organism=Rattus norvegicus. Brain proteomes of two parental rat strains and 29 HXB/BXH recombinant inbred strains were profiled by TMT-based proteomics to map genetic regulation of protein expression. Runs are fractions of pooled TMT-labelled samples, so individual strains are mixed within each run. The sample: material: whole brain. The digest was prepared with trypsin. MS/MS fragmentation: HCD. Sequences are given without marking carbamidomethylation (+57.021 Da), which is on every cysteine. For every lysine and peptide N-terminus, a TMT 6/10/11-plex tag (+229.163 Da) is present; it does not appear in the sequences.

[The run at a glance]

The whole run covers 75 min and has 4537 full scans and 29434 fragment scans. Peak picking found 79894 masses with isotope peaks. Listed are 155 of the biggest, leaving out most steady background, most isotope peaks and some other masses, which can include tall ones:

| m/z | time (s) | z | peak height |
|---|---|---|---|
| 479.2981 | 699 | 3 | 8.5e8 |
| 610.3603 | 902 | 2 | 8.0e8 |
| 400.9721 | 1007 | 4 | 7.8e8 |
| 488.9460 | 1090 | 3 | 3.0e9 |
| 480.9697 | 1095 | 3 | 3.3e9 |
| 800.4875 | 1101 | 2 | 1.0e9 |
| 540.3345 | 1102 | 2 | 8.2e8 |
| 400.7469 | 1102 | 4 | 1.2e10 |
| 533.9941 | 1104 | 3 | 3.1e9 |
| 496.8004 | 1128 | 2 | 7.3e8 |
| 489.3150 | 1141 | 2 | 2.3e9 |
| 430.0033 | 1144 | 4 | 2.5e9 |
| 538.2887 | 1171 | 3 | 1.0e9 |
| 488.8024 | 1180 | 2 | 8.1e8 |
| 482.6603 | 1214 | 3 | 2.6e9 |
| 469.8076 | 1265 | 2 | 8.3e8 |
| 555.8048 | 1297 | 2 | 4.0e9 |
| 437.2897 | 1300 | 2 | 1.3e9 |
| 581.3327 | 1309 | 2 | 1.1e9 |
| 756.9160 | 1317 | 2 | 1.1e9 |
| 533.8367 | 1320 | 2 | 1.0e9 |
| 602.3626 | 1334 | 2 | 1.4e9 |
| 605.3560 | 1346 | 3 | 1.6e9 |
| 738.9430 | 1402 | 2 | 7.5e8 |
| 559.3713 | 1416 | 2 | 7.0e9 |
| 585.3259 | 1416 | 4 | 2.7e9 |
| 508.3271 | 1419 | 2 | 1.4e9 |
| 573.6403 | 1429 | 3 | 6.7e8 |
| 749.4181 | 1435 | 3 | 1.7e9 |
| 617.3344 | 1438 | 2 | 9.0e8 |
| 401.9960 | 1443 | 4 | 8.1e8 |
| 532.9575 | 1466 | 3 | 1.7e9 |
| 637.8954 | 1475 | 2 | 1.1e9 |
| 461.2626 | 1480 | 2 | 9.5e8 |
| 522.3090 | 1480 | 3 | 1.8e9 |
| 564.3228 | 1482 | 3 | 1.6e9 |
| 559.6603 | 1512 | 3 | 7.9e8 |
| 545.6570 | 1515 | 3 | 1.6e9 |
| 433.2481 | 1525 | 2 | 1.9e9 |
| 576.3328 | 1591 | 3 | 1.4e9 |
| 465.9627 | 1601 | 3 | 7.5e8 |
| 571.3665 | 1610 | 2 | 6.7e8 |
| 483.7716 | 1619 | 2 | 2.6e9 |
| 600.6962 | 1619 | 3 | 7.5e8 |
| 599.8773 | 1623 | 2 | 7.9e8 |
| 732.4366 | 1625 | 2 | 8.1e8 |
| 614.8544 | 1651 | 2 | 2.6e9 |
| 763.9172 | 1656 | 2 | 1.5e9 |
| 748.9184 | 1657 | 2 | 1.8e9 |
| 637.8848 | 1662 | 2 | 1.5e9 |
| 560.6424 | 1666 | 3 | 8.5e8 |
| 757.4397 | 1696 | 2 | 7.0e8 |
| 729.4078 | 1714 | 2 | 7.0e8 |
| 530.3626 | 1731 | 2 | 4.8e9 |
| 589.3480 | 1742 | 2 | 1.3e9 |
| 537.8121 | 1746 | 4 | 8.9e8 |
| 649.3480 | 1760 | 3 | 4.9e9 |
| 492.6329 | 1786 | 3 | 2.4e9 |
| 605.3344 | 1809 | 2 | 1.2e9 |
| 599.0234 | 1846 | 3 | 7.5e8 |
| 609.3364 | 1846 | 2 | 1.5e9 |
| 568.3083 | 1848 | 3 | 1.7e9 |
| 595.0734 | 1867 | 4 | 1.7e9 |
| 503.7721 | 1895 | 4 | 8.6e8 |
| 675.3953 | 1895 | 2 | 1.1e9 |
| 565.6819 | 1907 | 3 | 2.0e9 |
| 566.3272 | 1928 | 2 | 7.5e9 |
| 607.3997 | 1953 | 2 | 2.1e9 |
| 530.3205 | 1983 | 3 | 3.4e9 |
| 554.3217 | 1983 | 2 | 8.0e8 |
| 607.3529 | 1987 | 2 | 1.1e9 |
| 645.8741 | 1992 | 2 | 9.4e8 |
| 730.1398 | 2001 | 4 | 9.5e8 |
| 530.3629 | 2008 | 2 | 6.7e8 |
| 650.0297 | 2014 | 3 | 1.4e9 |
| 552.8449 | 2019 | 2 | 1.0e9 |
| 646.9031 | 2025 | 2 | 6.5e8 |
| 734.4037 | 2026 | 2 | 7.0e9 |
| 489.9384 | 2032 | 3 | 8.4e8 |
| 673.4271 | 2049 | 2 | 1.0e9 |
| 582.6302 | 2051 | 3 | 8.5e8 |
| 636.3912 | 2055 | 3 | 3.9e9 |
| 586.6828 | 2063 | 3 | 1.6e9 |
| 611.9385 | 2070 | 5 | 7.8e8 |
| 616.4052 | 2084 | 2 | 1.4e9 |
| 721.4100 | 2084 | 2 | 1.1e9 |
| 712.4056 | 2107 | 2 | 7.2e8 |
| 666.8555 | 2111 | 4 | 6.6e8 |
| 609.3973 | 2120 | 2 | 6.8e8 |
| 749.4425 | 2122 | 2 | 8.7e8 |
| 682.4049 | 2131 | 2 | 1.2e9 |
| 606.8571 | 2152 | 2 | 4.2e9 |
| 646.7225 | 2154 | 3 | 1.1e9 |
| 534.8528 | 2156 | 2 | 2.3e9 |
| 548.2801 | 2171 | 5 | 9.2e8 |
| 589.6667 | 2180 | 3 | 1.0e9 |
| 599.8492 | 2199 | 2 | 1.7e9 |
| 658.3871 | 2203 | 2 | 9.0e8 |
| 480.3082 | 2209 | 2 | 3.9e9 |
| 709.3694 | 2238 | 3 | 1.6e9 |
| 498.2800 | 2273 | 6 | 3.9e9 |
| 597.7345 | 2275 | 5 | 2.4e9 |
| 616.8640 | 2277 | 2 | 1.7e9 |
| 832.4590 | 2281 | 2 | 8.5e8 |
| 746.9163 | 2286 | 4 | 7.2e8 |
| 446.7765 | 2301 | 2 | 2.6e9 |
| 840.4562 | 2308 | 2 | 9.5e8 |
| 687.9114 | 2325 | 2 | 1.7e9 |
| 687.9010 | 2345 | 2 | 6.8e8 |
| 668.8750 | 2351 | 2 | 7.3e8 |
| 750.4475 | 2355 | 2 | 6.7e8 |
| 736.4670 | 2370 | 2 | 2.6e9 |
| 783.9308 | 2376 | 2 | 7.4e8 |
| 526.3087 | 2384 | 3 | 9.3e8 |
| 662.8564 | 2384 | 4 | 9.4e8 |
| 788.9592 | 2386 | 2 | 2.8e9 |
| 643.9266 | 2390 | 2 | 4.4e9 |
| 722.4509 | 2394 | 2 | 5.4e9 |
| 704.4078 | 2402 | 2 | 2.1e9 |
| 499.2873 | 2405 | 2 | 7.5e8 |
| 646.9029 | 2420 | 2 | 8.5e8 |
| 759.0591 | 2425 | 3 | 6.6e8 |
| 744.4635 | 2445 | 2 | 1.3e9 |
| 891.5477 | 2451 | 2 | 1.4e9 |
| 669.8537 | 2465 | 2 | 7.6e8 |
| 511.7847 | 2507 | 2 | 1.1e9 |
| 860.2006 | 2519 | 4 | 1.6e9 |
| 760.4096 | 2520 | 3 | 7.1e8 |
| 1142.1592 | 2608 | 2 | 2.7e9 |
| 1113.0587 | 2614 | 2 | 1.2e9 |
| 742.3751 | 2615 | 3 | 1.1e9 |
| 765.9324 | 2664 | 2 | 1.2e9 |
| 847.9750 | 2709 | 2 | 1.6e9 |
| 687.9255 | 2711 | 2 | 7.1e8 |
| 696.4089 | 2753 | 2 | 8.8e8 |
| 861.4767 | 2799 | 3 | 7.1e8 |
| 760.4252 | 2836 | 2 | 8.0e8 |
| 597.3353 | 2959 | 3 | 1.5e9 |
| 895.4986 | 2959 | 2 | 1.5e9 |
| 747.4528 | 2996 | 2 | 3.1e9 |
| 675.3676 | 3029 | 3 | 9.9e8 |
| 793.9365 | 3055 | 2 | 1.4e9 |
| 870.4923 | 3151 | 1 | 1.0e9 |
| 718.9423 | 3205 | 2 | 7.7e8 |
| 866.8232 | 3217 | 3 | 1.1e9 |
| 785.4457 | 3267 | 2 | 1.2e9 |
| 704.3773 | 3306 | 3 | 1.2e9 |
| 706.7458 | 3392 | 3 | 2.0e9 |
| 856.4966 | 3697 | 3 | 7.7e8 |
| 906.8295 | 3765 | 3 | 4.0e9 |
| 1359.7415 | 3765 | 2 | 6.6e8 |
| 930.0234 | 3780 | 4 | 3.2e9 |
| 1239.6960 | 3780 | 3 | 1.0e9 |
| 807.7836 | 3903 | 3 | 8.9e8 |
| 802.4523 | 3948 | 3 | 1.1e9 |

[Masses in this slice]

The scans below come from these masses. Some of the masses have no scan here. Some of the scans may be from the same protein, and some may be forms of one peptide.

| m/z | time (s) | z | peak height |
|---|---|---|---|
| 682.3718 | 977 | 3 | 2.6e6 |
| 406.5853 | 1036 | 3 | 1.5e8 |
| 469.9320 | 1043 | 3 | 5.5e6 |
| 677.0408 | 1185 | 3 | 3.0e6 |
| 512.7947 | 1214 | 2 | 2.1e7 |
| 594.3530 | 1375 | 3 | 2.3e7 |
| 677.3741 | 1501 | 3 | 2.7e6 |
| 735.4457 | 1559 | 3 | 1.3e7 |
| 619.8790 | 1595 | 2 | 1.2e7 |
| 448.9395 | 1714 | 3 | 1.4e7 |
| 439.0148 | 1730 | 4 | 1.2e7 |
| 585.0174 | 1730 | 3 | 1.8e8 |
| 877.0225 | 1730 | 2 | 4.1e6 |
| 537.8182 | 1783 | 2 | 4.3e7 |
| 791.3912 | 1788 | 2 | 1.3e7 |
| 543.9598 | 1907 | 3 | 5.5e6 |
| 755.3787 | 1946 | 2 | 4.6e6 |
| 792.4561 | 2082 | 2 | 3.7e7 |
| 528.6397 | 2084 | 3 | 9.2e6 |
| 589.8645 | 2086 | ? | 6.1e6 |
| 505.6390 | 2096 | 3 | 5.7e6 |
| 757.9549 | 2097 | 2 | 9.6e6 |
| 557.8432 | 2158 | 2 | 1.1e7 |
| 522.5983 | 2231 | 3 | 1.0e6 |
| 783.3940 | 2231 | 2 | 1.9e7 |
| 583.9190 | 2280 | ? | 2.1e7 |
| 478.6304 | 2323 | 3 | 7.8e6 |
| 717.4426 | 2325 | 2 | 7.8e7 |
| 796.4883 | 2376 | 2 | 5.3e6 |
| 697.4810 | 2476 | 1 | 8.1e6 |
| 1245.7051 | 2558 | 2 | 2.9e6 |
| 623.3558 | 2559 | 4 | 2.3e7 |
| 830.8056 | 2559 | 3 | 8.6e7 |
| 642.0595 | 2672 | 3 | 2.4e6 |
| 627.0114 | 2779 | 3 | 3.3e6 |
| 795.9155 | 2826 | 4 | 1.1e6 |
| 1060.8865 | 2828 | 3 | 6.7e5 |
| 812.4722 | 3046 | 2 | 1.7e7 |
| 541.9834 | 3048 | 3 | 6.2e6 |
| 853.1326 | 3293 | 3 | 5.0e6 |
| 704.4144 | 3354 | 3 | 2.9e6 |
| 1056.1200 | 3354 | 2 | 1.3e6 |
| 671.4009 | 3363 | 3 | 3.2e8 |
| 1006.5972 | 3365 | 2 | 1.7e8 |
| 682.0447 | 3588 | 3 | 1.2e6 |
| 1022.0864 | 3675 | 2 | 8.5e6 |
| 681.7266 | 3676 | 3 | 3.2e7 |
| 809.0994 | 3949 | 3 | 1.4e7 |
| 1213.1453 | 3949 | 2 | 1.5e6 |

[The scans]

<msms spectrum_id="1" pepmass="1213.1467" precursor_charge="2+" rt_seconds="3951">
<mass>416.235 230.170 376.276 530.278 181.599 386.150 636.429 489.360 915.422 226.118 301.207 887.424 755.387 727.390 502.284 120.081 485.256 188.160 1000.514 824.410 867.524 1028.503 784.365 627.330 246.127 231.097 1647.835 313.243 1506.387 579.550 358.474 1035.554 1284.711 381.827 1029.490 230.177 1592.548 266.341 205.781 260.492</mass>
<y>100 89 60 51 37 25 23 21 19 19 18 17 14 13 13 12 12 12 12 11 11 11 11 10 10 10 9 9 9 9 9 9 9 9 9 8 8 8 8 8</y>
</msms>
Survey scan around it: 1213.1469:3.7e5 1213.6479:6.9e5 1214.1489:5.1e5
Ions assigned:
mz,ion
376.276,y1
489.360,y2
636.429,y3
1284.711,y9
301.207,b1
416.235,b2
530.278,b3
627.330,b4
755.387,b5
915.422,b6
1028.503,b7
502.284,a3
727.390,a5
887.424,a6
1000.514,a7
226.118,int PQ
231.097,int TE
386.150,int PQC
120.081,imm. F
230.170,whole tag
Possible peptides: {"ADNPQCLLGDFVTEFLK": 0.99}
From: Rab3 GTPase-activating protein catalytic subunit (Fragments) (Rab3gap1, P69735)

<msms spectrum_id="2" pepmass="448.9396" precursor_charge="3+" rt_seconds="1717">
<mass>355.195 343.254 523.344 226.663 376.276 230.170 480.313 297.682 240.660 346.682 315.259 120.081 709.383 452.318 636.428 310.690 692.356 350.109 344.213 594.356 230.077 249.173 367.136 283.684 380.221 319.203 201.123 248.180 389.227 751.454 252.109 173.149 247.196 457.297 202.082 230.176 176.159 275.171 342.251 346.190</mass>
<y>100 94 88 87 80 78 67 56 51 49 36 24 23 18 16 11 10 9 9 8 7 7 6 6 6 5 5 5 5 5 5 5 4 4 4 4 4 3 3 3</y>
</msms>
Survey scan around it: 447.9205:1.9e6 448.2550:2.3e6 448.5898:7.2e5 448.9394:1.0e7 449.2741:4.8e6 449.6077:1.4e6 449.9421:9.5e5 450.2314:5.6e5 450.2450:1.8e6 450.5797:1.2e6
Ions assigned:
mz,ion
376.276,y1
523.344,y2
636.428,y3
751.454,y4
343.254,b1
480.313,b2
240.660,b2++
594.356,b3
297.682,b3++
709.383,b4
355.195,b4++
692.356,b4-NH3
346.190,b4-H2O++
346.682,b4-NH3++
315.259,a1
452.318,a2
202.082,int ND-CO
230.077,int ND
252.109,int HN
367.136,int HND
120.081,imm. F
230.170,whole tag
Possible peptides: {"LHNDLFK": 0.99}
From: Zinc finger FYVE domain-containing protein 1 (Zfyve1, D4A3T4)

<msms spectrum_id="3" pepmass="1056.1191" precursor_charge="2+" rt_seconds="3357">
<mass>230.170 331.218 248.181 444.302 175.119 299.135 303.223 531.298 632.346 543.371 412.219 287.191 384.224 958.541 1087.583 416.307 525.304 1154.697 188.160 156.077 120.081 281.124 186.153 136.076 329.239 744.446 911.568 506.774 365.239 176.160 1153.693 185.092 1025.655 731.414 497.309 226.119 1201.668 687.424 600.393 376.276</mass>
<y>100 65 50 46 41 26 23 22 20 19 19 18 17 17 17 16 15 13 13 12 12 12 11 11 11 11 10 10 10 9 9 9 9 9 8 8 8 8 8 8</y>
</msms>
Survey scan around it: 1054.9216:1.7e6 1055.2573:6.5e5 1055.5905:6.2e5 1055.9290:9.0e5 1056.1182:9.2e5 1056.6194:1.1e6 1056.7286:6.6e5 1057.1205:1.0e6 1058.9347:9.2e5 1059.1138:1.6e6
Ions assigned:
mz,ion
175.119,y1
911.568,y8
1153.693,y10
331.218,b1
444.302,b2
543.371,b3
600.393,b4
687.424,b5
744.446,b6
958.541,b8
1087.583,b9
303.223,a1
416.307,a2
281.124,int PSN-H2O
299.135,int PSN
412.219,int LPSN
525.304,int PSNIL
230.170,whole tag
1154.697,y10 13C
Possible peptides: {"TLVGSGVDELPSNILLVR": 0.99}
From: E3 ubiquitin-protein ligase SH3RF1 (Sh3rf1, Q71F54)

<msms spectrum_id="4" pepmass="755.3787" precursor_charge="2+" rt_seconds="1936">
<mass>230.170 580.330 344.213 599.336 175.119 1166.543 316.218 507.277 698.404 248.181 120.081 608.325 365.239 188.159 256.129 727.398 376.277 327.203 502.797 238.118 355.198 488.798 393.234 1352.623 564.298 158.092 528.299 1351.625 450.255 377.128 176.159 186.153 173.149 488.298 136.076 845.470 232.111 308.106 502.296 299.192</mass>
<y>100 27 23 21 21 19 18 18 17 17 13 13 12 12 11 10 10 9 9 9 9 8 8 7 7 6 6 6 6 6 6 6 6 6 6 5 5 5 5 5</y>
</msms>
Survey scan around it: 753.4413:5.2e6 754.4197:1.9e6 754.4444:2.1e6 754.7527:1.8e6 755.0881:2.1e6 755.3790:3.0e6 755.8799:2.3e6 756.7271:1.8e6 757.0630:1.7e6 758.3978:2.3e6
Ions assigned:
mz,ion
175.119,y1
1166.543,y10
344.213,b1
528.299,b3
599.336,b4
698.404,b5
845.470,b6
158.092,y1-NH3
316.218,a1
238.118,int PSA-H2O
256.129,int PSA
355.198,int PSAV
120.081,imm. F
230.170,whole tag
Possible peptides: {"NPSAVFCCVAR": 0.99}
From: gamma-glutamylcyclotransferase (Ggct, D3ZPV8)

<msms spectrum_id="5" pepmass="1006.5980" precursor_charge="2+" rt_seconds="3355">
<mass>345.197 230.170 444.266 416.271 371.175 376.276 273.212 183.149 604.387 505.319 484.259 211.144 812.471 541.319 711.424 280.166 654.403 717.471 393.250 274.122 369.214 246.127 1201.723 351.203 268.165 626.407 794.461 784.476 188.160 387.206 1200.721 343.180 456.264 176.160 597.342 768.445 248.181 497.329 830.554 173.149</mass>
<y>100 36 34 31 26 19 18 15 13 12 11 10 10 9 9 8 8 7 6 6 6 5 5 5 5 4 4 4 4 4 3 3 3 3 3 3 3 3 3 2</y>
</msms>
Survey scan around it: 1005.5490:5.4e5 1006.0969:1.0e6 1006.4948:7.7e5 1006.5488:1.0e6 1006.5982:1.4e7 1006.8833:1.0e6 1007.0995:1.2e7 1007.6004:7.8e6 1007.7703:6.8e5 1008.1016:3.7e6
Ions assigned:
mz,ion
376.276,y1
505.319,y2
604.387,y3
717.471,y4
830.554,y5
1200.721,y8
345.197,b1
444.266,b2
541.319,b3
654.403,b4
711.424,b5
812.471,b6
794.461,b6-H2O
416.271,a2
626.407,a4
784.476,a6
183.149,int PL-CO
211.144,int PL
246.127,int LC-CO
268.165,int PLG
274.122,int LC
369.214,int PLGT
371.175,int PLC
387.206,int LCI
484.259,int PLCI
597.342,int PLCII
230.170,whole tag
Possible peptides: {"DVPLGTPLCIIVEK": 0.99}
From: Dihydrolipoyllysine-residue acetyltransferase component of pyruvate dehydrogenase complex, mitochondrial (Dlat, P08461)

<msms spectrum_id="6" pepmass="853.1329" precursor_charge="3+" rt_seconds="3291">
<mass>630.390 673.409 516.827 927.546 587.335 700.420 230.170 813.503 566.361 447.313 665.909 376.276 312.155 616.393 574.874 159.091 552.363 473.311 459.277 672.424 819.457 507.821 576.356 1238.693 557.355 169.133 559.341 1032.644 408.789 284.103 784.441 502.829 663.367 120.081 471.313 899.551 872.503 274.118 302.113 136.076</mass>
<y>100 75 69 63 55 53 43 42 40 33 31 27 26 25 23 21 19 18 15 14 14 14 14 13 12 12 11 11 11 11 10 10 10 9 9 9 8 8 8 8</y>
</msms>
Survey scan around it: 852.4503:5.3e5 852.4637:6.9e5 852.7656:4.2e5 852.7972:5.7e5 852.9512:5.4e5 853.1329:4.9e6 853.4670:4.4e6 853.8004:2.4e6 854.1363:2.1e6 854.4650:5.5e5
Ions assigned:
mz,ion
376.276,y1
447.313,y2
576.356,y3
673.409,y4
872.503,y6
459.277,b2
587.335,b3
700.420,b4
813.503,b5
927.546,b6
1238.693,b9
784.441,y5-NH3
559.341,a3
672.424,a4
899.551,a6
274.118,int DW-CO
302.113,int DW
312.155,int PVD
120.081,imm. F
159.091,imm. W
230.170,whole tag
Possible peptides: {"TQQLLNPVDWNFAQPEAK": 0.99}
From: Protein CLN8 (Cln8, Q6AYM9)

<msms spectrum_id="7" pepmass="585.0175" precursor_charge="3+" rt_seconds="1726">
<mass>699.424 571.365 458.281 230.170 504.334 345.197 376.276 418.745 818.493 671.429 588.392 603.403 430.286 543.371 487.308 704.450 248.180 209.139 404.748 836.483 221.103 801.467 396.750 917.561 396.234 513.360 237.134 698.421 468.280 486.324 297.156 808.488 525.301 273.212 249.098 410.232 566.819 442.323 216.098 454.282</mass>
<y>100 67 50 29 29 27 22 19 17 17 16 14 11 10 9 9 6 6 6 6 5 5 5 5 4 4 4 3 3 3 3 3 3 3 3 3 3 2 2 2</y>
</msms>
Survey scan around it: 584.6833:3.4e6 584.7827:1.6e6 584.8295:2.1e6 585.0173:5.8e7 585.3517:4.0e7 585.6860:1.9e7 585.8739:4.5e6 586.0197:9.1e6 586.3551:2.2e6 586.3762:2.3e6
Ions assigned:
mz,ion
376.276,y1
504.334,y2
603.403,y3
704.450,y4
818.493,y5
917.561,y6
345.197,b1
458.281,b2
571.365,b3
699.424,b4
836.483,b5
418.745,b5++
468.280,b6++
525.301,b7++
486.324,y2-H2O
487.308,y2-NH3
801.467,y5-NH3
410.232,b5-NH3++
566.819,b8-H2O++
430.286,a2
543.371,a3
671.429,a4
808.488,a5
209.139,int HV-CO
216.098,int NT
237.134,int HV
230.170,whole tag
Possible peptides: {"DLLQHVNTVQK": 0.99}
From: Monoglyceride lipase (Mgll, Q8R431)

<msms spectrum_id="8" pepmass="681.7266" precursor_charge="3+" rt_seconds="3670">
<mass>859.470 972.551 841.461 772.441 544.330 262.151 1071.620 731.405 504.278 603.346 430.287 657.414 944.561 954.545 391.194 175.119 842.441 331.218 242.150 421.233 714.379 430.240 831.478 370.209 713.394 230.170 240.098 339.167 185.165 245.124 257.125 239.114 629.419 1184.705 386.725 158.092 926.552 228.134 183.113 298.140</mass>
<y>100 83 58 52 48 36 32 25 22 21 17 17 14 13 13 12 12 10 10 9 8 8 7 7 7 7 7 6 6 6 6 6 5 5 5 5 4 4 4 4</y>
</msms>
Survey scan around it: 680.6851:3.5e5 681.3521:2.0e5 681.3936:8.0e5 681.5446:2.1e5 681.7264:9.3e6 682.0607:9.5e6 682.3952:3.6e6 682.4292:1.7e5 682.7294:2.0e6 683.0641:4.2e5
Ions assigned:
mz,ion
175.119,y1
262.151,y2
391.194,y3
504.278,y4
603.346,y5
731.405,y6
430.240,y7++
331.218,b1
430.287,b2
544.330,b3
657.414,b4
772.441,b5
859.470,b6
972.551,b7
1071.620,b8
1184.705,b9
158.092,y1-NH3
245.124,y2-NH3
713.394,y6-H2O
714.379,y6-NH3
421.233,y7-H2O++
841.461,b6-H2O
842.441,b6-NH3
954.545,b7-H2O
629.419,a4
831.478,a6
944.561,a7
228.134,int NL
242.150,int LQ
257.125,int QQ
370.209,int LQQ
230.170,whole tag
Possible peptides: {"TVNLDSLVLQQVLESR": 0.99}
From: Gasdermin E (Gsdme, F1MAG0)

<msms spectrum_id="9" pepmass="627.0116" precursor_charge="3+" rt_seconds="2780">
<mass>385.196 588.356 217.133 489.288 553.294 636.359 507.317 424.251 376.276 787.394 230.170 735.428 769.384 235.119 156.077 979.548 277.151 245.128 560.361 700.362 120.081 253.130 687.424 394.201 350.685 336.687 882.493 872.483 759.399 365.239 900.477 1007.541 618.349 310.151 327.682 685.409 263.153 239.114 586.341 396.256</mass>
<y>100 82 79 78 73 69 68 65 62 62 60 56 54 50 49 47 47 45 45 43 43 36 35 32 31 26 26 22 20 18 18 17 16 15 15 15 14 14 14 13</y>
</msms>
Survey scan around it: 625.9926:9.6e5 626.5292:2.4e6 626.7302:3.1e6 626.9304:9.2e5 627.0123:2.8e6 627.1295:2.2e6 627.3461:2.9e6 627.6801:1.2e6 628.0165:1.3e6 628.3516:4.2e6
Ions assigned:
mz,ion
376.276,y1
507.317,y2
636.359,y3
735.428,y4
882.493,y5
979.548,y6
424.251,b2
553.294,b3
277.151,b3++
700.362,b4
350.685,b4++
787.394,b5
394.201,b5++
900.477,b6
618.349,y3-H2O
769.384,b5-H2O
385.196,b5-H2O++
396.256,a2
759.399,a5
872.483,a6
217.133,int PF-CO
245.128,int PF
120.081,imm. F
230.170,whole tag
Possible peptides: {"GHEFSIPFVEMK": 0.99}
From: Tenascin-R (Tnr, Q05546)

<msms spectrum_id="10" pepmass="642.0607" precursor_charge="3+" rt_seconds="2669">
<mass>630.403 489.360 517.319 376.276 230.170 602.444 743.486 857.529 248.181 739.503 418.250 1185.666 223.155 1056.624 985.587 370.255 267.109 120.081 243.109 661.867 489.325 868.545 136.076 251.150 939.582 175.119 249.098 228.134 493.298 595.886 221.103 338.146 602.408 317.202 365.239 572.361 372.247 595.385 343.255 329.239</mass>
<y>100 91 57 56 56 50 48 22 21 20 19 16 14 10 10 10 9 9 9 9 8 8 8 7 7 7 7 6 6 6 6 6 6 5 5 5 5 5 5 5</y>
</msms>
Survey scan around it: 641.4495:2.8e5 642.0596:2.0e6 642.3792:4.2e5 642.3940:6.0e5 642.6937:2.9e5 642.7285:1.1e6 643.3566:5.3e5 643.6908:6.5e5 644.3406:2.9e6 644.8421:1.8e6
Ions assigned:
mz,ion
376.276,y1
489.360,y2
602.444,y3
739.503,y4
370.255,y4++
868.545,y5
939.582,y6
317.202,b1
418.250,b2
517.319,b3
630.403,b4
743.486,b5
857.529,b6
985.587,b7
1056.624,b8
1185.666,b9
661.867,b10++
489.325,a3
602.408,a4
223.155,int HI-CO
228.134,int IN
243.109,int NQ
249.098,int EH-H2O
251.150,int HI
267.109,int EH
338.146,int AEH
230.170,whole tag
Possible peptides: {"STVLINQAEHILK": 0.99}
From: RING-type E3 ubiquitin transferase (Mid2, A0A0G2JWJ3)

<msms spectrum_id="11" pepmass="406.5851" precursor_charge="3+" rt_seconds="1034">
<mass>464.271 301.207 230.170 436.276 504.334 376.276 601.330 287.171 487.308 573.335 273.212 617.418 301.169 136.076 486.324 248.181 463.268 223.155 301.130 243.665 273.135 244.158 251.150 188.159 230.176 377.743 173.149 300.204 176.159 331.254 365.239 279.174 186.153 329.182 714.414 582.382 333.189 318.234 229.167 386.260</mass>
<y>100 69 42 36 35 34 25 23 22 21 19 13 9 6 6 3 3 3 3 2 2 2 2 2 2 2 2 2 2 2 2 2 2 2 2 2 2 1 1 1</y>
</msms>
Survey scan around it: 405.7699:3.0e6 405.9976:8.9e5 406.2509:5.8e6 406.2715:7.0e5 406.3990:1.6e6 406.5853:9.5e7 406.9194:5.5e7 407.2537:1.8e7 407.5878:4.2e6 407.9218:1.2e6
Ions assigned:
mz,ion
376.276,y1
617.418,y4
377.743,y5++
301.207,b1
464.271,b2
601.330,b3
301.169,b3++
273.212,a1
436.276,a2
573.335,a3
273.135,int YH-CO
301.130,int YH
136.076,imm. Y
230.170,whole tag
Possible peptides: {"AYHAGLK": 0.30}
From: ATP-dependent DNA helicase Q5 (Recql5, D4ACP5), if the peptide is right

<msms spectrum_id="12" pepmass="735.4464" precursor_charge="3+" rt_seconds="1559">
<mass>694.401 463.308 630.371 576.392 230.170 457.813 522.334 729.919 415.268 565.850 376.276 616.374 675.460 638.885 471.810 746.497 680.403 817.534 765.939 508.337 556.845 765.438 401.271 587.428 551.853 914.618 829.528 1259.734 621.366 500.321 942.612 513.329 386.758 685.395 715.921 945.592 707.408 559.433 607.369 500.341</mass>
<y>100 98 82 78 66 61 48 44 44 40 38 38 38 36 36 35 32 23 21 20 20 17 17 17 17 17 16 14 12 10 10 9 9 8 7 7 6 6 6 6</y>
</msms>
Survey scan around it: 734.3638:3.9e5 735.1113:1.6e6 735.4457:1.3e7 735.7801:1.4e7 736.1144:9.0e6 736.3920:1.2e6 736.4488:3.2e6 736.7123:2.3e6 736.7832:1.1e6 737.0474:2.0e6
Ions assigned:
mz,ion
376.276,y1
463.308,y2
576.392,y3
675.460,y4
746.497,y5
817.534,y6
945.592,y7
587.428,b1
386.758,b3++
829.528,b4
415.268,b4++
942.612,b5
471.810,b5++
522.334,b6++
565.850,b7++
1259.734,b8
630.371,b8++
694.401,b9++
729.919,b10++
765.438,b11++
513.329,b6-H2O++
556.845,b7-H2O++
621.366,b8-H2O++
685.395,b9-H2O++
559.433,a1
914.618,a5
230.170,whole tag
765.939,b11++ 13C
Possible peptides: {"KQGGITSEQAAVISK": 0.99}
From: COMM domain-containing protein 1 (Commd1, A0ABK0LU39)

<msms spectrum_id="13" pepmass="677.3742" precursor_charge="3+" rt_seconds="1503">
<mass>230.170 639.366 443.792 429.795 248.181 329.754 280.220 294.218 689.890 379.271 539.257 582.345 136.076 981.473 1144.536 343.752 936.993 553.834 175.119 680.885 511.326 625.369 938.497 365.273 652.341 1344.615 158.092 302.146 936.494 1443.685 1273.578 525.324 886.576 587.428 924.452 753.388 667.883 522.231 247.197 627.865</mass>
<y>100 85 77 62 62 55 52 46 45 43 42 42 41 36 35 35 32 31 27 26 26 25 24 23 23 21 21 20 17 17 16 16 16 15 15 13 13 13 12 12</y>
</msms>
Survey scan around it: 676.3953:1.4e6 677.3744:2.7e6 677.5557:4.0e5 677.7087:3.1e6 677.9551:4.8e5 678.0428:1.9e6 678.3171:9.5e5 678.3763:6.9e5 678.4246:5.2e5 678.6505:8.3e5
Ions assigned:
mz,ion
175.119,y1
539.257,y5
652.341,y6
753.388,y7
924.452,y9
981.473,y10
1144.536,y11
1273.578,y12
1344.615,y13
1443.685,y14
587.428,b1
294.218,b1++
343.752,b2++
379.271,b3++
886.576,b4
443.792,b4++
525.324,b5++
553.834,b6++
582.345,b7++
639.366,b8++
689.890,b9++
158.092,y1-NH3
302.146,y3-NH3
522.231,y5-NH3
680.885,b9-H2O++
136.076,imm. Y
230.170,whole tag
Possible peptides: {"KVAEYGGNTLGYGSR": 0.99}
From: HECT domain E3 ubiquitin protein ligase 4 (Hectd4, A0A8I5ZZM0)

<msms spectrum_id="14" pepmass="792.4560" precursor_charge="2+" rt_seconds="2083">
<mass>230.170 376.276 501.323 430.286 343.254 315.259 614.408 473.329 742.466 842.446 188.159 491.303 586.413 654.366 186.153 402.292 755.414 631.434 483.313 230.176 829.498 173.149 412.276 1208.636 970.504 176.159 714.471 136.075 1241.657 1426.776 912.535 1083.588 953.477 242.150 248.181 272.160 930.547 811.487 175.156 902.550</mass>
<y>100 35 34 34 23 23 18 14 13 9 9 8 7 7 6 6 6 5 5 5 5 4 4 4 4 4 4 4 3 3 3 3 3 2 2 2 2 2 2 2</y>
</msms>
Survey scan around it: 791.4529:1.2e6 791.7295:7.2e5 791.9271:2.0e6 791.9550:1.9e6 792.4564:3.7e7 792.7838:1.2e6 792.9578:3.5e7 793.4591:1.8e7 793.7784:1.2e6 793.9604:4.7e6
Ions assigned:
mz,ion
376.276,y1
491.303,y2
654.366,y3
755.414,y4
842.446,y5
970.504,y6
1083.588,y7
1241.657,y9
343.254,b1
430.286,b2
501.323,b3
614.408,b4
742.466,b5
829.498,b6
930.547,b7
1208.636,b9
953.477,y6-NH3
412.276,b2-H2O
483.313,b3-H2O
811.487,b6-H2O
912.535,b7-H2O
315.259,a1
402.292,a2
473.329,a3
586.413,a4
714.471,a5
902.550,a7
242.150,int LQ
272.160,int SAL
136.075,imm. Y
230.170,whole tag
Possible peptides: {"LSALQSTYDK": 0.99}
From: Early endosome antigen 1 (Eea1, A0A8I6AIN6)

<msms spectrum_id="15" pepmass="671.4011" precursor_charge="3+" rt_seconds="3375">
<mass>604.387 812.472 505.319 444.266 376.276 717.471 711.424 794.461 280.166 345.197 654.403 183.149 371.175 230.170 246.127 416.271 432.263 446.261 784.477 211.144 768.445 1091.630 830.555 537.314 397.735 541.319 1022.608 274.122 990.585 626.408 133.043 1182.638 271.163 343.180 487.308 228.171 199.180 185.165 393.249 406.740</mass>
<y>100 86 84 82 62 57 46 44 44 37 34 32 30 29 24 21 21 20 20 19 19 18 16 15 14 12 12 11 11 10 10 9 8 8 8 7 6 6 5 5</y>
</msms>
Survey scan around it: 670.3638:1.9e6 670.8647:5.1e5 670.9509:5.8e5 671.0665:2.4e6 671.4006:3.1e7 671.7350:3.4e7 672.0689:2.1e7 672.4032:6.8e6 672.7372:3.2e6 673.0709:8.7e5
Same neutral mass as scan 5, at another charge and at about the same time. Recurring here: scan 5's b4, b5, b6, y1, y2, y3, y4 and y5.
Ions assigned:
mz,ion
376.276,y1
505.319,y2
604.387,y3
717.471,y4
830.555,y5
990.585,y6
345.197,b1
444.266,b2
541.319,b3
654.403,b4
711.424,b5
812.472,b6
1022.608,b8
1182.638,b9
487.308,y2-H2O
794.461,b6-H2O
416.271,a2
626.408,a4
784.477,a6
183.149,int PL-CO
211.144,int PL
246.127,int LC-CO
274.122,int LC
371.175,int PLC
133.043,imm. C(cam)
230.170,whole tag
Possible peptides: {"DVPLGTPLCIIVEK": 0.99}
From: Dihydrolipoyllysine-residue acetyltransferase component of pyruvate dehydrogenase complex, mitochondrial (Dlat, P08461)

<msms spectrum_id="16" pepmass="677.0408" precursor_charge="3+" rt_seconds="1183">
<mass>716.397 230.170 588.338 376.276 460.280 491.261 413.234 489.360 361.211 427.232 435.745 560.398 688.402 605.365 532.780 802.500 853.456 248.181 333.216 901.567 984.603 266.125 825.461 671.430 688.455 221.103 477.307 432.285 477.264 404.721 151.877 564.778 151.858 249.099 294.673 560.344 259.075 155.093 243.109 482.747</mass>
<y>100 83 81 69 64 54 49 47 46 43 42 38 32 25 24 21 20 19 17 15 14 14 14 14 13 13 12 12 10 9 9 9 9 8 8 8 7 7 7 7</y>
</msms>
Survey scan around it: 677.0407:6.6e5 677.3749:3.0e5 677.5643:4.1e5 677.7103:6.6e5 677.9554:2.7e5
Ions assigned:
mz,ion
376.276,y1
489.360,y2
560.398,y3
688.455,y4
802.500,y5
901.567,y6
361.211,b1
460.280,b2
588.338,b3
716.397,b4
853.456,b5
427.232,b5++
491.261,b6++
564.778,b7++
671.430,y4-NH3
984.603,y7-CH4SO
482.747,b6-NH3++
333.216,a1
432.285,a2
560.344,a3
688.402,a4
825.461,a5
243.109,int NQ
266.125,int QH
230.170,whole tag
Possible peptides: {"MVQQHQM[+15.9949]VNQALK": 0.99}
From: BolA family member 3 (Bola3, A0ABK0LLV6)

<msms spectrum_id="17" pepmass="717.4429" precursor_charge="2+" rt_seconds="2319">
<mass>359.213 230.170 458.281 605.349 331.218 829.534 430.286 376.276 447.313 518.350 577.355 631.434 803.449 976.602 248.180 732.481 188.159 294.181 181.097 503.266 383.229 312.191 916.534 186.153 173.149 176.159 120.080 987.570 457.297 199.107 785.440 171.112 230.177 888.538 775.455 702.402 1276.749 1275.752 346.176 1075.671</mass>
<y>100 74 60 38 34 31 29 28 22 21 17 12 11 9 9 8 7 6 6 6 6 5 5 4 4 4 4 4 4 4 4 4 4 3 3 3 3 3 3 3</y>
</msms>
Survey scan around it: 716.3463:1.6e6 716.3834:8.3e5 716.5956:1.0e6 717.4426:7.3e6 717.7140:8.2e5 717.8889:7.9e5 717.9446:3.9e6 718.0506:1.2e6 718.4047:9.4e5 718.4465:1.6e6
Ions assigned:
mz,ion
376.276,y1
447.313,y2
518.350,y3
631.434,y4
732.481,y5
829.534,y6
976.602,y7
1075.671,y8
359.213,b1
458.281,b2
605.349,b3
702.402,b4
803.449,b5
916.534,b6
987.570,b7
785.440,b5-H2O
331.218,a1
430.286,a2
577.355,a3
775.455,a5
888.538,a6
171.112,int PT-CO
181.097,int PT-H2O
199.107,int PT
294.181,int PTL-H2O
312.191,int PTL
346.176,int FPT
383.229,int PTLA
120.080,imm. F
230.170,whole tag
Possible peptides: {"EVFPTLAAK": 0.99}
From: Programmed cell death 6-interacting protein (Pdcd6ip, Q9QZA2)

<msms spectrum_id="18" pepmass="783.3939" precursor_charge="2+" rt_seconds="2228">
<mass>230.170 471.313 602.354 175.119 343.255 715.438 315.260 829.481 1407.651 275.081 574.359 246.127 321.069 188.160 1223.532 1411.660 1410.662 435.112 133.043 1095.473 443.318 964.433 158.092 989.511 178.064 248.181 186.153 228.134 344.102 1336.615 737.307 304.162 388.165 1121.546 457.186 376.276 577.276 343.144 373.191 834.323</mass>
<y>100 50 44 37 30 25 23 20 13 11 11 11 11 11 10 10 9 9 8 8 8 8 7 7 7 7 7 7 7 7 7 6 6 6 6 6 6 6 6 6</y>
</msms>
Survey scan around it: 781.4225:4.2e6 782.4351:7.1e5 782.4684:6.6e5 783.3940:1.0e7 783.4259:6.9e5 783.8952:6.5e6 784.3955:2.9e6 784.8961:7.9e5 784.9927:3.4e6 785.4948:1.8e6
Ions assigned:
mz,ion
175.119,y1
304.162,y2
577.276,y4
737.307,y5
964.433,y7
1095.473,y8
1223.532,y9
343.255,b1
471.313,b2
602.354,b3
715.438,b4
829.481,b5
989.511,b6
158.092,y1-NH3
834.323,y6-NH3
315.260,a1
443.318,a2
574.359,a3
228.134,int LN
275.081,int NC
321.069,int CC
373.191,int QML
388.165,int LNC
435.112,int NCC
133.043,imm. C(cam)
230.170,whole tag
Possible peptides: {"LQMLNCCIER": 0.99}
From: Rab3 GTPase-activating protein catalytic subunit (Fragments) (Rab3gap1, P69735)

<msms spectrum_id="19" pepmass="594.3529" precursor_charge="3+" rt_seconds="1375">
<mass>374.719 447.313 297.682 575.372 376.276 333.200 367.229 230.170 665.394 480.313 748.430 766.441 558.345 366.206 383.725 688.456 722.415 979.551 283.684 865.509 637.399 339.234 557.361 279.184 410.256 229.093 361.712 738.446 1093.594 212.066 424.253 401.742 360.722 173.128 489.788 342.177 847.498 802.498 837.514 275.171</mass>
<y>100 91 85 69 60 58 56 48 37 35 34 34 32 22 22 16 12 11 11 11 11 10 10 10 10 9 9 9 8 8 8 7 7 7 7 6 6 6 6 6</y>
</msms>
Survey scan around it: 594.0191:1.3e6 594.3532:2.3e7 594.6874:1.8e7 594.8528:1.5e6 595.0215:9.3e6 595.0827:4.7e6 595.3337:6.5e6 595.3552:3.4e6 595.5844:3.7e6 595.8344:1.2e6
Ions assigned:
mz,ion
376.276,y1
447.313,y2
575.372,y3
688.456,y4
802.498,y5
367.229,b1
480.313,b2
297.682,b3++
665.394,b4
333.200,b4++
766.441,b5
383.725,b5++
865.509,b6
979.551,b7
1093.594,b8
557.361,y3-H2O
558.345,y3-NH3
748.430,b5-H2O
374.719,b5-H2O++
847.498,b6-H2O
424.253,b6-H2O++
339.234,a1
637.399,a4
738.446,a5
837.514,a6
229.093,int NN
342.177,int NNL
230.170,whole tag
Possible peptides: {"HLNATVNNLQAK": 0.99}
From: Protein RUFY3 (Rufy3, Q5FVJ0)

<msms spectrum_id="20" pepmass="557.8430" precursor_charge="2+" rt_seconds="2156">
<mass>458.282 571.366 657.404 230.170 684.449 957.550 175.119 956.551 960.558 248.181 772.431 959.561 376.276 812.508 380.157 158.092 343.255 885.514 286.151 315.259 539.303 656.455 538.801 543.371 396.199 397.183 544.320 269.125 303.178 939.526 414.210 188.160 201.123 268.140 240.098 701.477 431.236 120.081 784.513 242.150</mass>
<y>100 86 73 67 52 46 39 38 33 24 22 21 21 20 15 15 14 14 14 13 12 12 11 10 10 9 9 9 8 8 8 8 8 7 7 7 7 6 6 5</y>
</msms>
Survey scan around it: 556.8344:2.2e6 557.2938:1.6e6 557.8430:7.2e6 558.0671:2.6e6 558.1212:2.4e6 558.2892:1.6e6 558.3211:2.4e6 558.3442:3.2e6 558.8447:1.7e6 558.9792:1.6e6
Ions assigned:
mz,ion
175.119,y1
303.178,y2
431.236,y3
544.320,y4
657.404,y5
772.431,y6
343.255,b1
458.282,b2
571.366,b3
684.449,b4
812.508,b5
158.092,y1-NH3
286.151,y2-NH3
414.210,y3-NH3
315.259,a1
543.371,a3
656.455,a4
784.513,a5
242.150,int LQ
230.170,whole tag
Possible peptides: {"LDLLQQR": 0.99}
From: E3 ubiquitin-protein ligase CBL (Cbl, A0A8I6G3R2)

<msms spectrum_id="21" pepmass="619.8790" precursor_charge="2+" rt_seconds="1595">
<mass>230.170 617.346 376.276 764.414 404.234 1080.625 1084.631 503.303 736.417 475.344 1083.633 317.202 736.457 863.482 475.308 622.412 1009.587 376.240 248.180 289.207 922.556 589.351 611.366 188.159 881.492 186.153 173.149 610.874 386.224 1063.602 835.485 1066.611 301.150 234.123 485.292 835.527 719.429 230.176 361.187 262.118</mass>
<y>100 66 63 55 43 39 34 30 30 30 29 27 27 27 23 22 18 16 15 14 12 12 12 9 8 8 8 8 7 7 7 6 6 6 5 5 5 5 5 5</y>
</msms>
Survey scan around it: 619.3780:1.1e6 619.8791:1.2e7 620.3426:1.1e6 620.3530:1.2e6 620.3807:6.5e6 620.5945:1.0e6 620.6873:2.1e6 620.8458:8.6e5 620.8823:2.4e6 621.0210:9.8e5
Ions assigned:
mz,ion
376.276,y1
475.344,y2
622.412,y3
736.457,y4
835.527,y5
922.556,y6
317.202,b1
404.234,b2
503.303,b3
617.346,b4
764.414,b5
863.482,b6
719.429,y4-NH3
386.224,b2-H2O
485.292,b3-H2O
289.207,a1
376.240,a2
475.308,a3
589.351,a4
736.417,a5
835.485,a6
610.874,prec-H2O++
611.366,prec-NH3++
234.123,int NF-CO
262.118,int NF
301.150,int SVN
361.187,int VNF
230.170,whole tag
Possible peptides: {"SSVNFVK": 0.99}
From: Heat shock protein family A (Hsp70) member 12B (Hspa12b, A0A8I5Y935)

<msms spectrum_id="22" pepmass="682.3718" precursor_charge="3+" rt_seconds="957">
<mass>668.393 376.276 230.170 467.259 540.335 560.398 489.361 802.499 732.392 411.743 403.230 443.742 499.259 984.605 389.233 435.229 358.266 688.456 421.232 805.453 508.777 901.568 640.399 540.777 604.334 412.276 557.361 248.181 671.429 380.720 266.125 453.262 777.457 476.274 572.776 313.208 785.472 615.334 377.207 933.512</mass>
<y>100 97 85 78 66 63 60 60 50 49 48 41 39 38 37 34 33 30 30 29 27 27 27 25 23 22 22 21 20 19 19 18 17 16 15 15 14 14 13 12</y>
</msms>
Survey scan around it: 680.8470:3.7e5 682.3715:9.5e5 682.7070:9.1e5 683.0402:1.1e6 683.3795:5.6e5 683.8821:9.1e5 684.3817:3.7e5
Against scan 16, this peptide measures about 15.99 Da heavier. Recurring here: that scan's y1, y2, y3, y4, y5 and y6. Moved by the same mass, divided by the ion's charge: that scan's b1 to 377.207, b2 to 476.274, b3 to 604.334, b4 to 732.392, b5++ to 435.229.
Ions assigned:
mz,ion
376.276,y1
489.361,y2
560.398,y3
688.456,y4
802.499,y5
901.568,y6
377.207,b1
476.274,b2
604.334,b3
732.392,b4
435.229,b5++
499.259,b6++
572.776,b7++
358.266,y1-H2O
671.429,y4-NH3
785.472,y5-NH3
984.605,y7-CH4SO
412.276,b2-CH4SO
540.335,b3-CH4SO
668.393,b4-CH4SO
805.453,b5-CH4SO
933.512,b6-CH4SO
230.170,whole tag
Possible peptides: {"M[+15.9949]VQQHQM[+15.9949]VNQALK": 0.99}
From: BolA family member 3 (Bola3, A0ABK0LLV6)

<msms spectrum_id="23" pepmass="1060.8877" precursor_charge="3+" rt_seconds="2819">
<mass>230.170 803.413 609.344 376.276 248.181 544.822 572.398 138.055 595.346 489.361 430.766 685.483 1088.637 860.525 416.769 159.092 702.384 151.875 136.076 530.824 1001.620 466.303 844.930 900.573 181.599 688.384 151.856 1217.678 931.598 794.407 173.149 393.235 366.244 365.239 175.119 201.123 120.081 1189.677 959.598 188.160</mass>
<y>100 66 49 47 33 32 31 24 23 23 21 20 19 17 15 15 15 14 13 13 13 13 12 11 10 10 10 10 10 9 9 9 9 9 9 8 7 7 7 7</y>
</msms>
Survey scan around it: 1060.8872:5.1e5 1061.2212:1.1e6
Ions assigned:
mz,ion
376.276,y1
489.361,y2
366.244,b3++
860.525,b4
430.766,b4++
959.598,b5
1088.637,b6
544.822,b6++
1217.678,b7
609.344,b7++
702.384,b8++
803.413,b10++
572.398,y3-CH4SO
685.483,y4-CH4SO
900.573,y6-CH4SO
1001.620,y7-CH4SO
794.407,b10-H2O++
931.598,a5
1189.677,a7
201.123,int TV
136.076,imm. Y
159.092,imm. W
230.170,whole tag
Possible peptides: {"GKSEVEEWSDM[+15.9949]YTVTSQLM[+15.9949]LK": 0.90}
From: Cell adhesion molecule 1 (Cadm1, Q6AYP5)

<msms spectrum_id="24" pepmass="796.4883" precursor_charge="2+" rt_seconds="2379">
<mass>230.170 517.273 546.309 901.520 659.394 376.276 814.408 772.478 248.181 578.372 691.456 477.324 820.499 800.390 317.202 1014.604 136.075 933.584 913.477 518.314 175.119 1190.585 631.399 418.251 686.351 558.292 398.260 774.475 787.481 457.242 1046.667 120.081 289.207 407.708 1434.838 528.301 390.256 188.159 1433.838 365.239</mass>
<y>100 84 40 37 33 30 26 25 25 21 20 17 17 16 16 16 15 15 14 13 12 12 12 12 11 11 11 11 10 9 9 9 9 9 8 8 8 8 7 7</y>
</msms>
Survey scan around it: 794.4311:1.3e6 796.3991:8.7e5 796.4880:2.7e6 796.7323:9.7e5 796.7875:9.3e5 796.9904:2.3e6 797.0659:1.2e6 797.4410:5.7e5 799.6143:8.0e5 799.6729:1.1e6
Ions assigned:
mz,ion
376.276,y1
477.324,y2
578.372,y3
691.456,y4
820.499,y5
933.584,y6
1046.667,y7
317.202,b1
418.251,b2
546.309,b3
659.394,b4
772.478,b5
901.520,b6
1014.604,b7
528.301,b3-H2O
289.207,a1
390.256,a2
518.314,a3
631.399,a4
787.481,prec-H2O++
230.170,whole tag
Possible peptides: {"STQLLELTTK": 0.99}
From: Phospholipid-transporting ATPase (Atp11a, D4A7K5)

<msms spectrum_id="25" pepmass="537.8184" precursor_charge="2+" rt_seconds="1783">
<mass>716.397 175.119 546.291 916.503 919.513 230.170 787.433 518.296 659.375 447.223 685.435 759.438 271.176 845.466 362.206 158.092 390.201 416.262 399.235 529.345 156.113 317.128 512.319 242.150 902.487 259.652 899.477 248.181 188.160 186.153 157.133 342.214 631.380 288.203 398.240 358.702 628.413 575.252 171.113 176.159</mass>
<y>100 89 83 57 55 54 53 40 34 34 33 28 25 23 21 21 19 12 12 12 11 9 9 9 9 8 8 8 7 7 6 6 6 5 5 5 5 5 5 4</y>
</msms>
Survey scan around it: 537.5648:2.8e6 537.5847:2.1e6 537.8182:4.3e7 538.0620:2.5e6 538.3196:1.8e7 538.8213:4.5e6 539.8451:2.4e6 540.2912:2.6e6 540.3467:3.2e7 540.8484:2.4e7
Ions assigned:
mz,ion
175.119,y1
288.203,y2
416.262,y4
529.345,y5
628.413,y6
685.435,y7
390.201,b1
447.223,b2
546.291,b3
659.375,b4
716.397,b5
787.433,b6
158.092,y1-NH3
271.176,y2-NH3
342.214,y3-NH3
399.235,y4-NH3
512.319,y5-NH3
362.206,a1
518.296,a3
631.380,a4
759.438,a6
171.113,int LG
242.150,int LGA
230.170,whole tag
Possible peptides: {"CGVLGALR": 0.99}
From: Protein THEM6 (Them6, Q5XIE1)

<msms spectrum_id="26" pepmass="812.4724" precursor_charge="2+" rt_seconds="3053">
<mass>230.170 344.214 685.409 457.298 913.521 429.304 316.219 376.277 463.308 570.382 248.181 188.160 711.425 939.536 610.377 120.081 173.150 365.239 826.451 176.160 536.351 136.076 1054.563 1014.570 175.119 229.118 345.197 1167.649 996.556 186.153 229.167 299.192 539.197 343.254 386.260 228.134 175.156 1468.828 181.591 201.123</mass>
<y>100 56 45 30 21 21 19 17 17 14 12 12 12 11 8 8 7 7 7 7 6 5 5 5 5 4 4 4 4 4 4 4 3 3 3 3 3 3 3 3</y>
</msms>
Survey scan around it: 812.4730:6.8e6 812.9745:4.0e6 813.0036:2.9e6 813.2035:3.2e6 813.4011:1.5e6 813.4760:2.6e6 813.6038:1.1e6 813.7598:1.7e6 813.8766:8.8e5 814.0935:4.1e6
Ions assigned:
mz,ion
376.277,y1
463.308,y2
610.377,y3
711.425,y4
826.451,y5
939.536,y6
1054.563,y7
1167.649,y8
344.214,b1
457.298,b2
570.382,b3
685.409,b4
913.521,b6
1014.570,b7
996.556,b7-H2O
316.219,a1
429.304,a2
201.123,int LD-CO
229.118,int LD
120.081,imm. F
230.170,whole tag
Possible peptides: {"NLLDLDTFSK": 0.99}
From: Copine-9 (Cpne9, Q5BJS7)

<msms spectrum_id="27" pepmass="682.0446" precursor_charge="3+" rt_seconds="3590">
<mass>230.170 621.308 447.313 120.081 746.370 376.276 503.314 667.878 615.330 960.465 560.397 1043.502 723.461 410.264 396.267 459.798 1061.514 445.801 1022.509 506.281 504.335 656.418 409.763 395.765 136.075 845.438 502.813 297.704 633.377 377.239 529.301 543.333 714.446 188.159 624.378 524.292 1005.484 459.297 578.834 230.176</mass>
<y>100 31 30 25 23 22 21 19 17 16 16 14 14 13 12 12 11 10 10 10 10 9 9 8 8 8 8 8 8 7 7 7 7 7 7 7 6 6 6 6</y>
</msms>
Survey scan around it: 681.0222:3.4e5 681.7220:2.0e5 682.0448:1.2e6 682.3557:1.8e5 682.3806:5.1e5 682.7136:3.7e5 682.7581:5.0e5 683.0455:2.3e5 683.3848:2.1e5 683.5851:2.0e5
Ions assigned:
mz,ion
376.276,y1
447.313,y2
560.397,y3
723.461,y4
615.330,b3
746.370,b4
845.438,b5
960.465,b6
1061.514,b7
410.264,y5-NH3++
1043.502,b7-H2O
120.081,imm. F
136.075,imm. Y
230.170,whole tag
Possible peptides: {"QQEMVDTFLYLAK": 0.99}
From: Tetratricopeptide repeat domain 8 (Ttc8, A0A8I5ZJC8)

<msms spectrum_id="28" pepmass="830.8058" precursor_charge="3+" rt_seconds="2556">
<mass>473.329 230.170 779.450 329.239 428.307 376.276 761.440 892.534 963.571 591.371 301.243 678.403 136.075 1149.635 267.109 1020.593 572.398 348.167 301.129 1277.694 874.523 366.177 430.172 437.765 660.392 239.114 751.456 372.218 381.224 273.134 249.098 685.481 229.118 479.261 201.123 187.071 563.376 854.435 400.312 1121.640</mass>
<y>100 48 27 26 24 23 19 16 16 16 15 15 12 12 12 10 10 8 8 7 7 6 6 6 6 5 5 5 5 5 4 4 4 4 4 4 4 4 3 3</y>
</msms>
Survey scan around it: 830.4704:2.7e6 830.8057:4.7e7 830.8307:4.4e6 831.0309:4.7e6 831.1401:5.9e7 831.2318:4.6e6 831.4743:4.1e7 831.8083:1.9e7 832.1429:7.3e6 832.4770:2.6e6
Ions assigned:
mz,ion
376.276,y1
473.329,y2
572.398,y3
685.481,y4
329.239,b1
428.307,b2
591.371,b3
678.403,b4
779.450,b5
892.534,b6
963.571,b7
1020.593,b8
1149.635,b9
1277.694,b10
660.392,b4-H2O
761.440,b5-H2O
874.523,b6-H2O
301.243,a1
400.312,a2
563.376,a3
751.456,a5
1121.640,a9
187.071,int GE
201.123,int EV-CO
229.118,int EV
239.114,int HE-CO
249.098,int HE-H2O
267.109,int HE
273.134,int YH-CO
301.129,int YH
348.167,int HEV-H2O
366.177,int HEV
430.172,int YHE
479.261,int HEVL
136.075,imm. Y
230.170,whole tag
Possible peptides: {"VVYSTLAGEQYHEVLVPK": 0.99}
From: Tenascin-R (Tnr, Q05546)

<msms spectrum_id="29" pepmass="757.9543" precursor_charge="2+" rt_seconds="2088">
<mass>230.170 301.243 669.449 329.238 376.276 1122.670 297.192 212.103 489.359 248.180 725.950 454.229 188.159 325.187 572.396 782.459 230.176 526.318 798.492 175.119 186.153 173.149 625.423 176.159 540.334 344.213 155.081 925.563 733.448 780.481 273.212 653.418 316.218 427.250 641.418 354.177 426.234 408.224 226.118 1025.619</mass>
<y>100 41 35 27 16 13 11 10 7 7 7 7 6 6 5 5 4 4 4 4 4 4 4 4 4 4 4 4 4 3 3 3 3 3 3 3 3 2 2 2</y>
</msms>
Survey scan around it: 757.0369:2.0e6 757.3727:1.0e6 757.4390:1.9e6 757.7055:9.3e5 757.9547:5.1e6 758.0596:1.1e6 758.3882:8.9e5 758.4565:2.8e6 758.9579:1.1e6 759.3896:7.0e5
Ions assigned:
mz,ion
376.276,y1
489.359,y2
733.448,y4
329.238,b1
540.334,b4
653.418,b5
782.459,b6
572.396,y3-CH4SO
669.449,y4-CH4SO
798.492,y5-CH4SO
1025.619,y8-CH4SO
1122.670,y9-CH4SO
301.243,a1
625.423,a5
725.950,prec-CH4SO++
212.103,int PGG
325.187,int PGGI
454.229,int PGGIE
230.170,whole tag
Possible peptides: {"VPGGIEPM[+15.9949]LK": 0.99}
From: Cullin-5 (Cul5, Q9JJ31)

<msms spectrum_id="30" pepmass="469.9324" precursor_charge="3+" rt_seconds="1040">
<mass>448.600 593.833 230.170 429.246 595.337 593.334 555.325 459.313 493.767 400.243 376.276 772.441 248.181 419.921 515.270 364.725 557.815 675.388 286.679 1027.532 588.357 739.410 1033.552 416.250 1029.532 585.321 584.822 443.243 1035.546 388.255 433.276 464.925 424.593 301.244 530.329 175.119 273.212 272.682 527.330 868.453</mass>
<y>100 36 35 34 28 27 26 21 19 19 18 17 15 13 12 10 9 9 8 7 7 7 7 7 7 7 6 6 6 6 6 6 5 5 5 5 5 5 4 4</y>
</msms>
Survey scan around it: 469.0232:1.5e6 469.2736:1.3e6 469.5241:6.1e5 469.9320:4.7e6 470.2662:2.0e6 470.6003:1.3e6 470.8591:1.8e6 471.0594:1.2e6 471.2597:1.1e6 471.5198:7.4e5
Ions assigned:
mz,ion
376.276,y1
416.250,b1
286.679,b2++
443.243,b5++
459.313,y2-CH4SO
588.357,y3-CH4SO
675.388,y4-CH4SO
772.441,y5-CH4SO
555.325,b2-NH3
739.410,b4-NH3
868.453,b5-NH3
388.255,a1
448.600,prec-CH4SO+++
230.170,whole tag
Possible peptides: {"WRPSEM[+15.9949]K": 0.90}
From: Ubiquitin carboxyl-terminal hydrolase 47 (Usp47, A0A8I6A571)

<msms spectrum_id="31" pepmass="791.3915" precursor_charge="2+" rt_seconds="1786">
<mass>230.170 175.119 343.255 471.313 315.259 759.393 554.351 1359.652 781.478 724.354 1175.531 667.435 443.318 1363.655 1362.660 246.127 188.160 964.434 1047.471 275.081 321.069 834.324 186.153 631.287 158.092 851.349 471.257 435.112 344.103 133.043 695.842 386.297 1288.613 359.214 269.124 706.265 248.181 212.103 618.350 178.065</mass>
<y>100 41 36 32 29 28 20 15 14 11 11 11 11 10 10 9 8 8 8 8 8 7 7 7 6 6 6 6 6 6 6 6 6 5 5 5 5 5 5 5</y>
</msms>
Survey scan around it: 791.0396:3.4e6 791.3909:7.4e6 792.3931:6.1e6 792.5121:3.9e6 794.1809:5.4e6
Relative to scan 18, this peptide measures about 16.00 Da heavier. The peaks in common include scan 18's b1, b2, y1 and y7. Moved by the same mass: scan 18's b3 to 618.350.
Ions assigned:
mz,ion
175.119,y1
851.349,y6
964.434,y7
343.255,b1
471.313,b2
618.350,b3
158.092,y1-NH3
834.324,y6-NH3
1047.471,y8-CH4SO
1175.531,y9-CH4SO
554.351,b3-CH4SO
667.435,b4-CH4SO
781.478,b5-CH4SO
315.259,a1
443.318,a2
759.393,prec-CH4SO++
435.112,int NCC
133.043,imm. C(cam)
230.170,whole tag
Possible peptides: {"LQM[+15.9949]LNCCIER": 0.99}
From: Rab3 GTPase-activating protein catalytic subunit (Fragments) (Rab3gap1, P69735)

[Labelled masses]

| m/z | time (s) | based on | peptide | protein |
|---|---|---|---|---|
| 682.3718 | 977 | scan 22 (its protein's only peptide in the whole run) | M[+15.9949]VQQHQM[+15.9949]VNQALK | Bola3 (rests on one peptide) |
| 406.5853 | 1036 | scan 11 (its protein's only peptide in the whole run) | AYHAGLK (only a guess) | Recql5, if the peptide is right (rests on one peptide) |
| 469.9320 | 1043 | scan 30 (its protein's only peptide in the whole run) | WRPSEM[+15.9949]K | Usp47 (rests on one peptide) |
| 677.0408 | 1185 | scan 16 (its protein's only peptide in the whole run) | MVQQHQM[+15.9949]VNQALK | Bola3 (rests on one peptide) |
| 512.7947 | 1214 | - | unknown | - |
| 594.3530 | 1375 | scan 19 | HLNATVNNLQAK | Rufy3 |
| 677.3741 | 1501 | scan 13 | KVAEYGGNTLGYGSR | Hectd4 |
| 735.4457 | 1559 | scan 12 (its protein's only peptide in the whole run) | KQGGITSEQAAVISK | Commd1 (rests on one peptide) |
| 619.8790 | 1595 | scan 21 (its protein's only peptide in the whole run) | SSVNFVK | Hspa12b (rests on one peptide) |
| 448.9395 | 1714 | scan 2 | LHNDLFK | Zfyve1 |
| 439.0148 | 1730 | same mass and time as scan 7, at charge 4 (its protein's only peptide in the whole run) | DLLQHVNTVQK | Mgll (rests on one peptide) |
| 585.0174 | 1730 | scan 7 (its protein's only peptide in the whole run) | DLLQHVNTVQK | Mgll (rests on one peptide) |
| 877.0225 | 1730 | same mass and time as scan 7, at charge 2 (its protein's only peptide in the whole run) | DLLQHVNTVQK | Mgll (rests on one peptide) |
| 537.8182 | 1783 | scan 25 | CGVLGALR | Them6 |
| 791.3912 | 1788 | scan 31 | LQM[+15.9949]LNCCIER | Rab3gap1 |
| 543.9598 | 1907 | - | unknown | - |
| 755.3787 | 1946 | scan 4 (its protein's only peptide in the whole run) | NPSAVFCCVAR | Ggct (rests on one peptide) |
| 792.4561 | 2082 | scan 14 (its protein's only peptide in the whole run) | LSALQSTYDK | Eea1 (rests on one peptide) |
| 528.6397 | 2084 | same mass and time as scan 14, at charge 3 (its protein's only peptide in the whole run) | LSALQSTYDK | Eea1 (rests on one peptide) |
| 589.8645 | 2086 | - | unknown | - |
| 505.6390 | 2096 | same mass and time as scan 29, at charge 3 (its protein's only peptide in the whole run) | VPGGIEPM[+15.9949]LK | Cul5 (rests on one peptide) |
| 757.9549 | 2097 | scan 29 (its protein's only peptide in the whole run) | VPGGIEPM[+15.9949]LK | Cul5 (rests on one peptide) |
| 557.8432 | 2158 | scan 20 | LDLLQQR | Cbl |
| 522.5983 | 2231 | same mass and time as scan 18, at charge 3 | LQMLNCCIER | Rab3gap1 |
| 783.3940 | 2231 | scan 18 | LQMLNCCIER | Rab3gap1 |
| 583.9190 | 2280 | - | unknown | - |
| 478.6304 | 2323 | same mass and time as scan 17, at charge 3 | EVFPTLAAK | Pdcd6ip |
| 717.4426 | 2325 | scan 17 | EVFPTLAAK | Pdcd6ip |
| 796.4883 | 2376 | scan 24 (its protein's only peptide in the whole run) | STQLLELTTK | Atp11a (rests on one peptide) |
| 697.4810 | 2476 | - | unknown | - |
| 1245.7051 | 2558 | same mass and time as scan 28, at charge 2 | VVYSTLAGEQYHEVLVPK | Tnr |
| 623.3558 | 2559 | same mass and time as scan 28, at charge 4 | VVYSTLAGEQYHEVLVPK | Tnr |
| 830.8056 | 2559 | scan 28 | VVYSTLAGEQYHEVLVPK | Tnr |
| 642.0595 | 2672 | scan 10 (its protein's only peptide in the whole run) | STVLINQAEHILK | Mid2 (rests on one peptide) |
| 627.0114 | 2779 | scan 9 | GHEFSIPFVEMK | Tnr |
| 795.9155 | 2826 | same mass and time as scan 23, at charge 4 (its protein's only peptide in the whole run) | GKSEVEEWSDM[+15.9949]YTVTSQLM[+15.9949]LK | Cadm1 (rests on one peptide) |
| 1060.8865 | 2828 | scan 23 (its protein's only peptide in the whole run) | GKSEVEEWSDM[+15.9949]YTVTSQLM[+15.9949]LK | Cadm1 (rests on one peptide) |
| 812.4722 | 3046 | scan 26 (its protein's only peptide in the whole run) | NLLDLDTFSK | Cpne9 (rests on one peptide) |
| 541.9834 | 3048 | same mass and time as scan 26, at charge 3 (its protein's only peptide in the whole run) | NLLDLDTFSK | Cpne9 (rests on one peptide) |
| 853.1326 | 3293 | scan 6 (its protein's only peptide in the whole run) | TQQLLNPVDWNFAQPEAK | Cln8 (rests on one peptide) |
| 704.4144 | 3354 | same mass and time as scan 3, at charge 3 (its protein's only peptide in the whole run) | TLVGSGVDELPSNILLVR | Sh3rf1 (rests on one peptide) |
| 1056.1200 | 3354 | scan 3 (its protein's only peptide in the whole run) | TLVGSGVDELPSNILLVR | Sh3rf1 (rests on one peptide) |
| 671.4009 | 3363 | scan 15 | DVPLGTPLCIIVEK | Dlat |
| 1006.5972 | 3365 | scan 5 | DVPLGTPLCIIVEK | Dlat |
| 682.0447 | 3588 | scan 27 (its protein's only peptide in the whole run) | QQEMVDTFLYLAK | Ttc8 (rests on one peptide) |
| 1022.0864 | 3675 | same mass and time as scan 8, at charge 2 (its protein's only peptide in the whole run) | TVNLDSLVLQQVLESR | Gsdme (rests on one peptide) |
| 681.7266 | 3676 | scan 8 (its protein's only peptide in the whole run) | TVNLDSLVLQQVLESR | Gsdme (rests on one peptide) |
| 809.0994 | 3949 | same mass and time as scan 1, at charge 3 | ADNPQCLLGDFVTEFLK | Rab3gap1 |
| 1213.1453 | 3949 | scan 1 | ADNPQCLLGDFVTEFLK | Rab3gap1 |

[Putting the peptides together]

- Scans 1, 18 and 31: 2 peptides of Rab3 GTPase-activating protein catalytic subunit (Fragments) (Rab3gap1, P69735). These scans cover residues 112-128 and 310-319 of its 775 residues.
- Scans 9 and 28: 2 peptides of Tenascin-R (Tnr, Q05546). These scans cover residues 625-642 and 1326-1337 of its 1356 residues.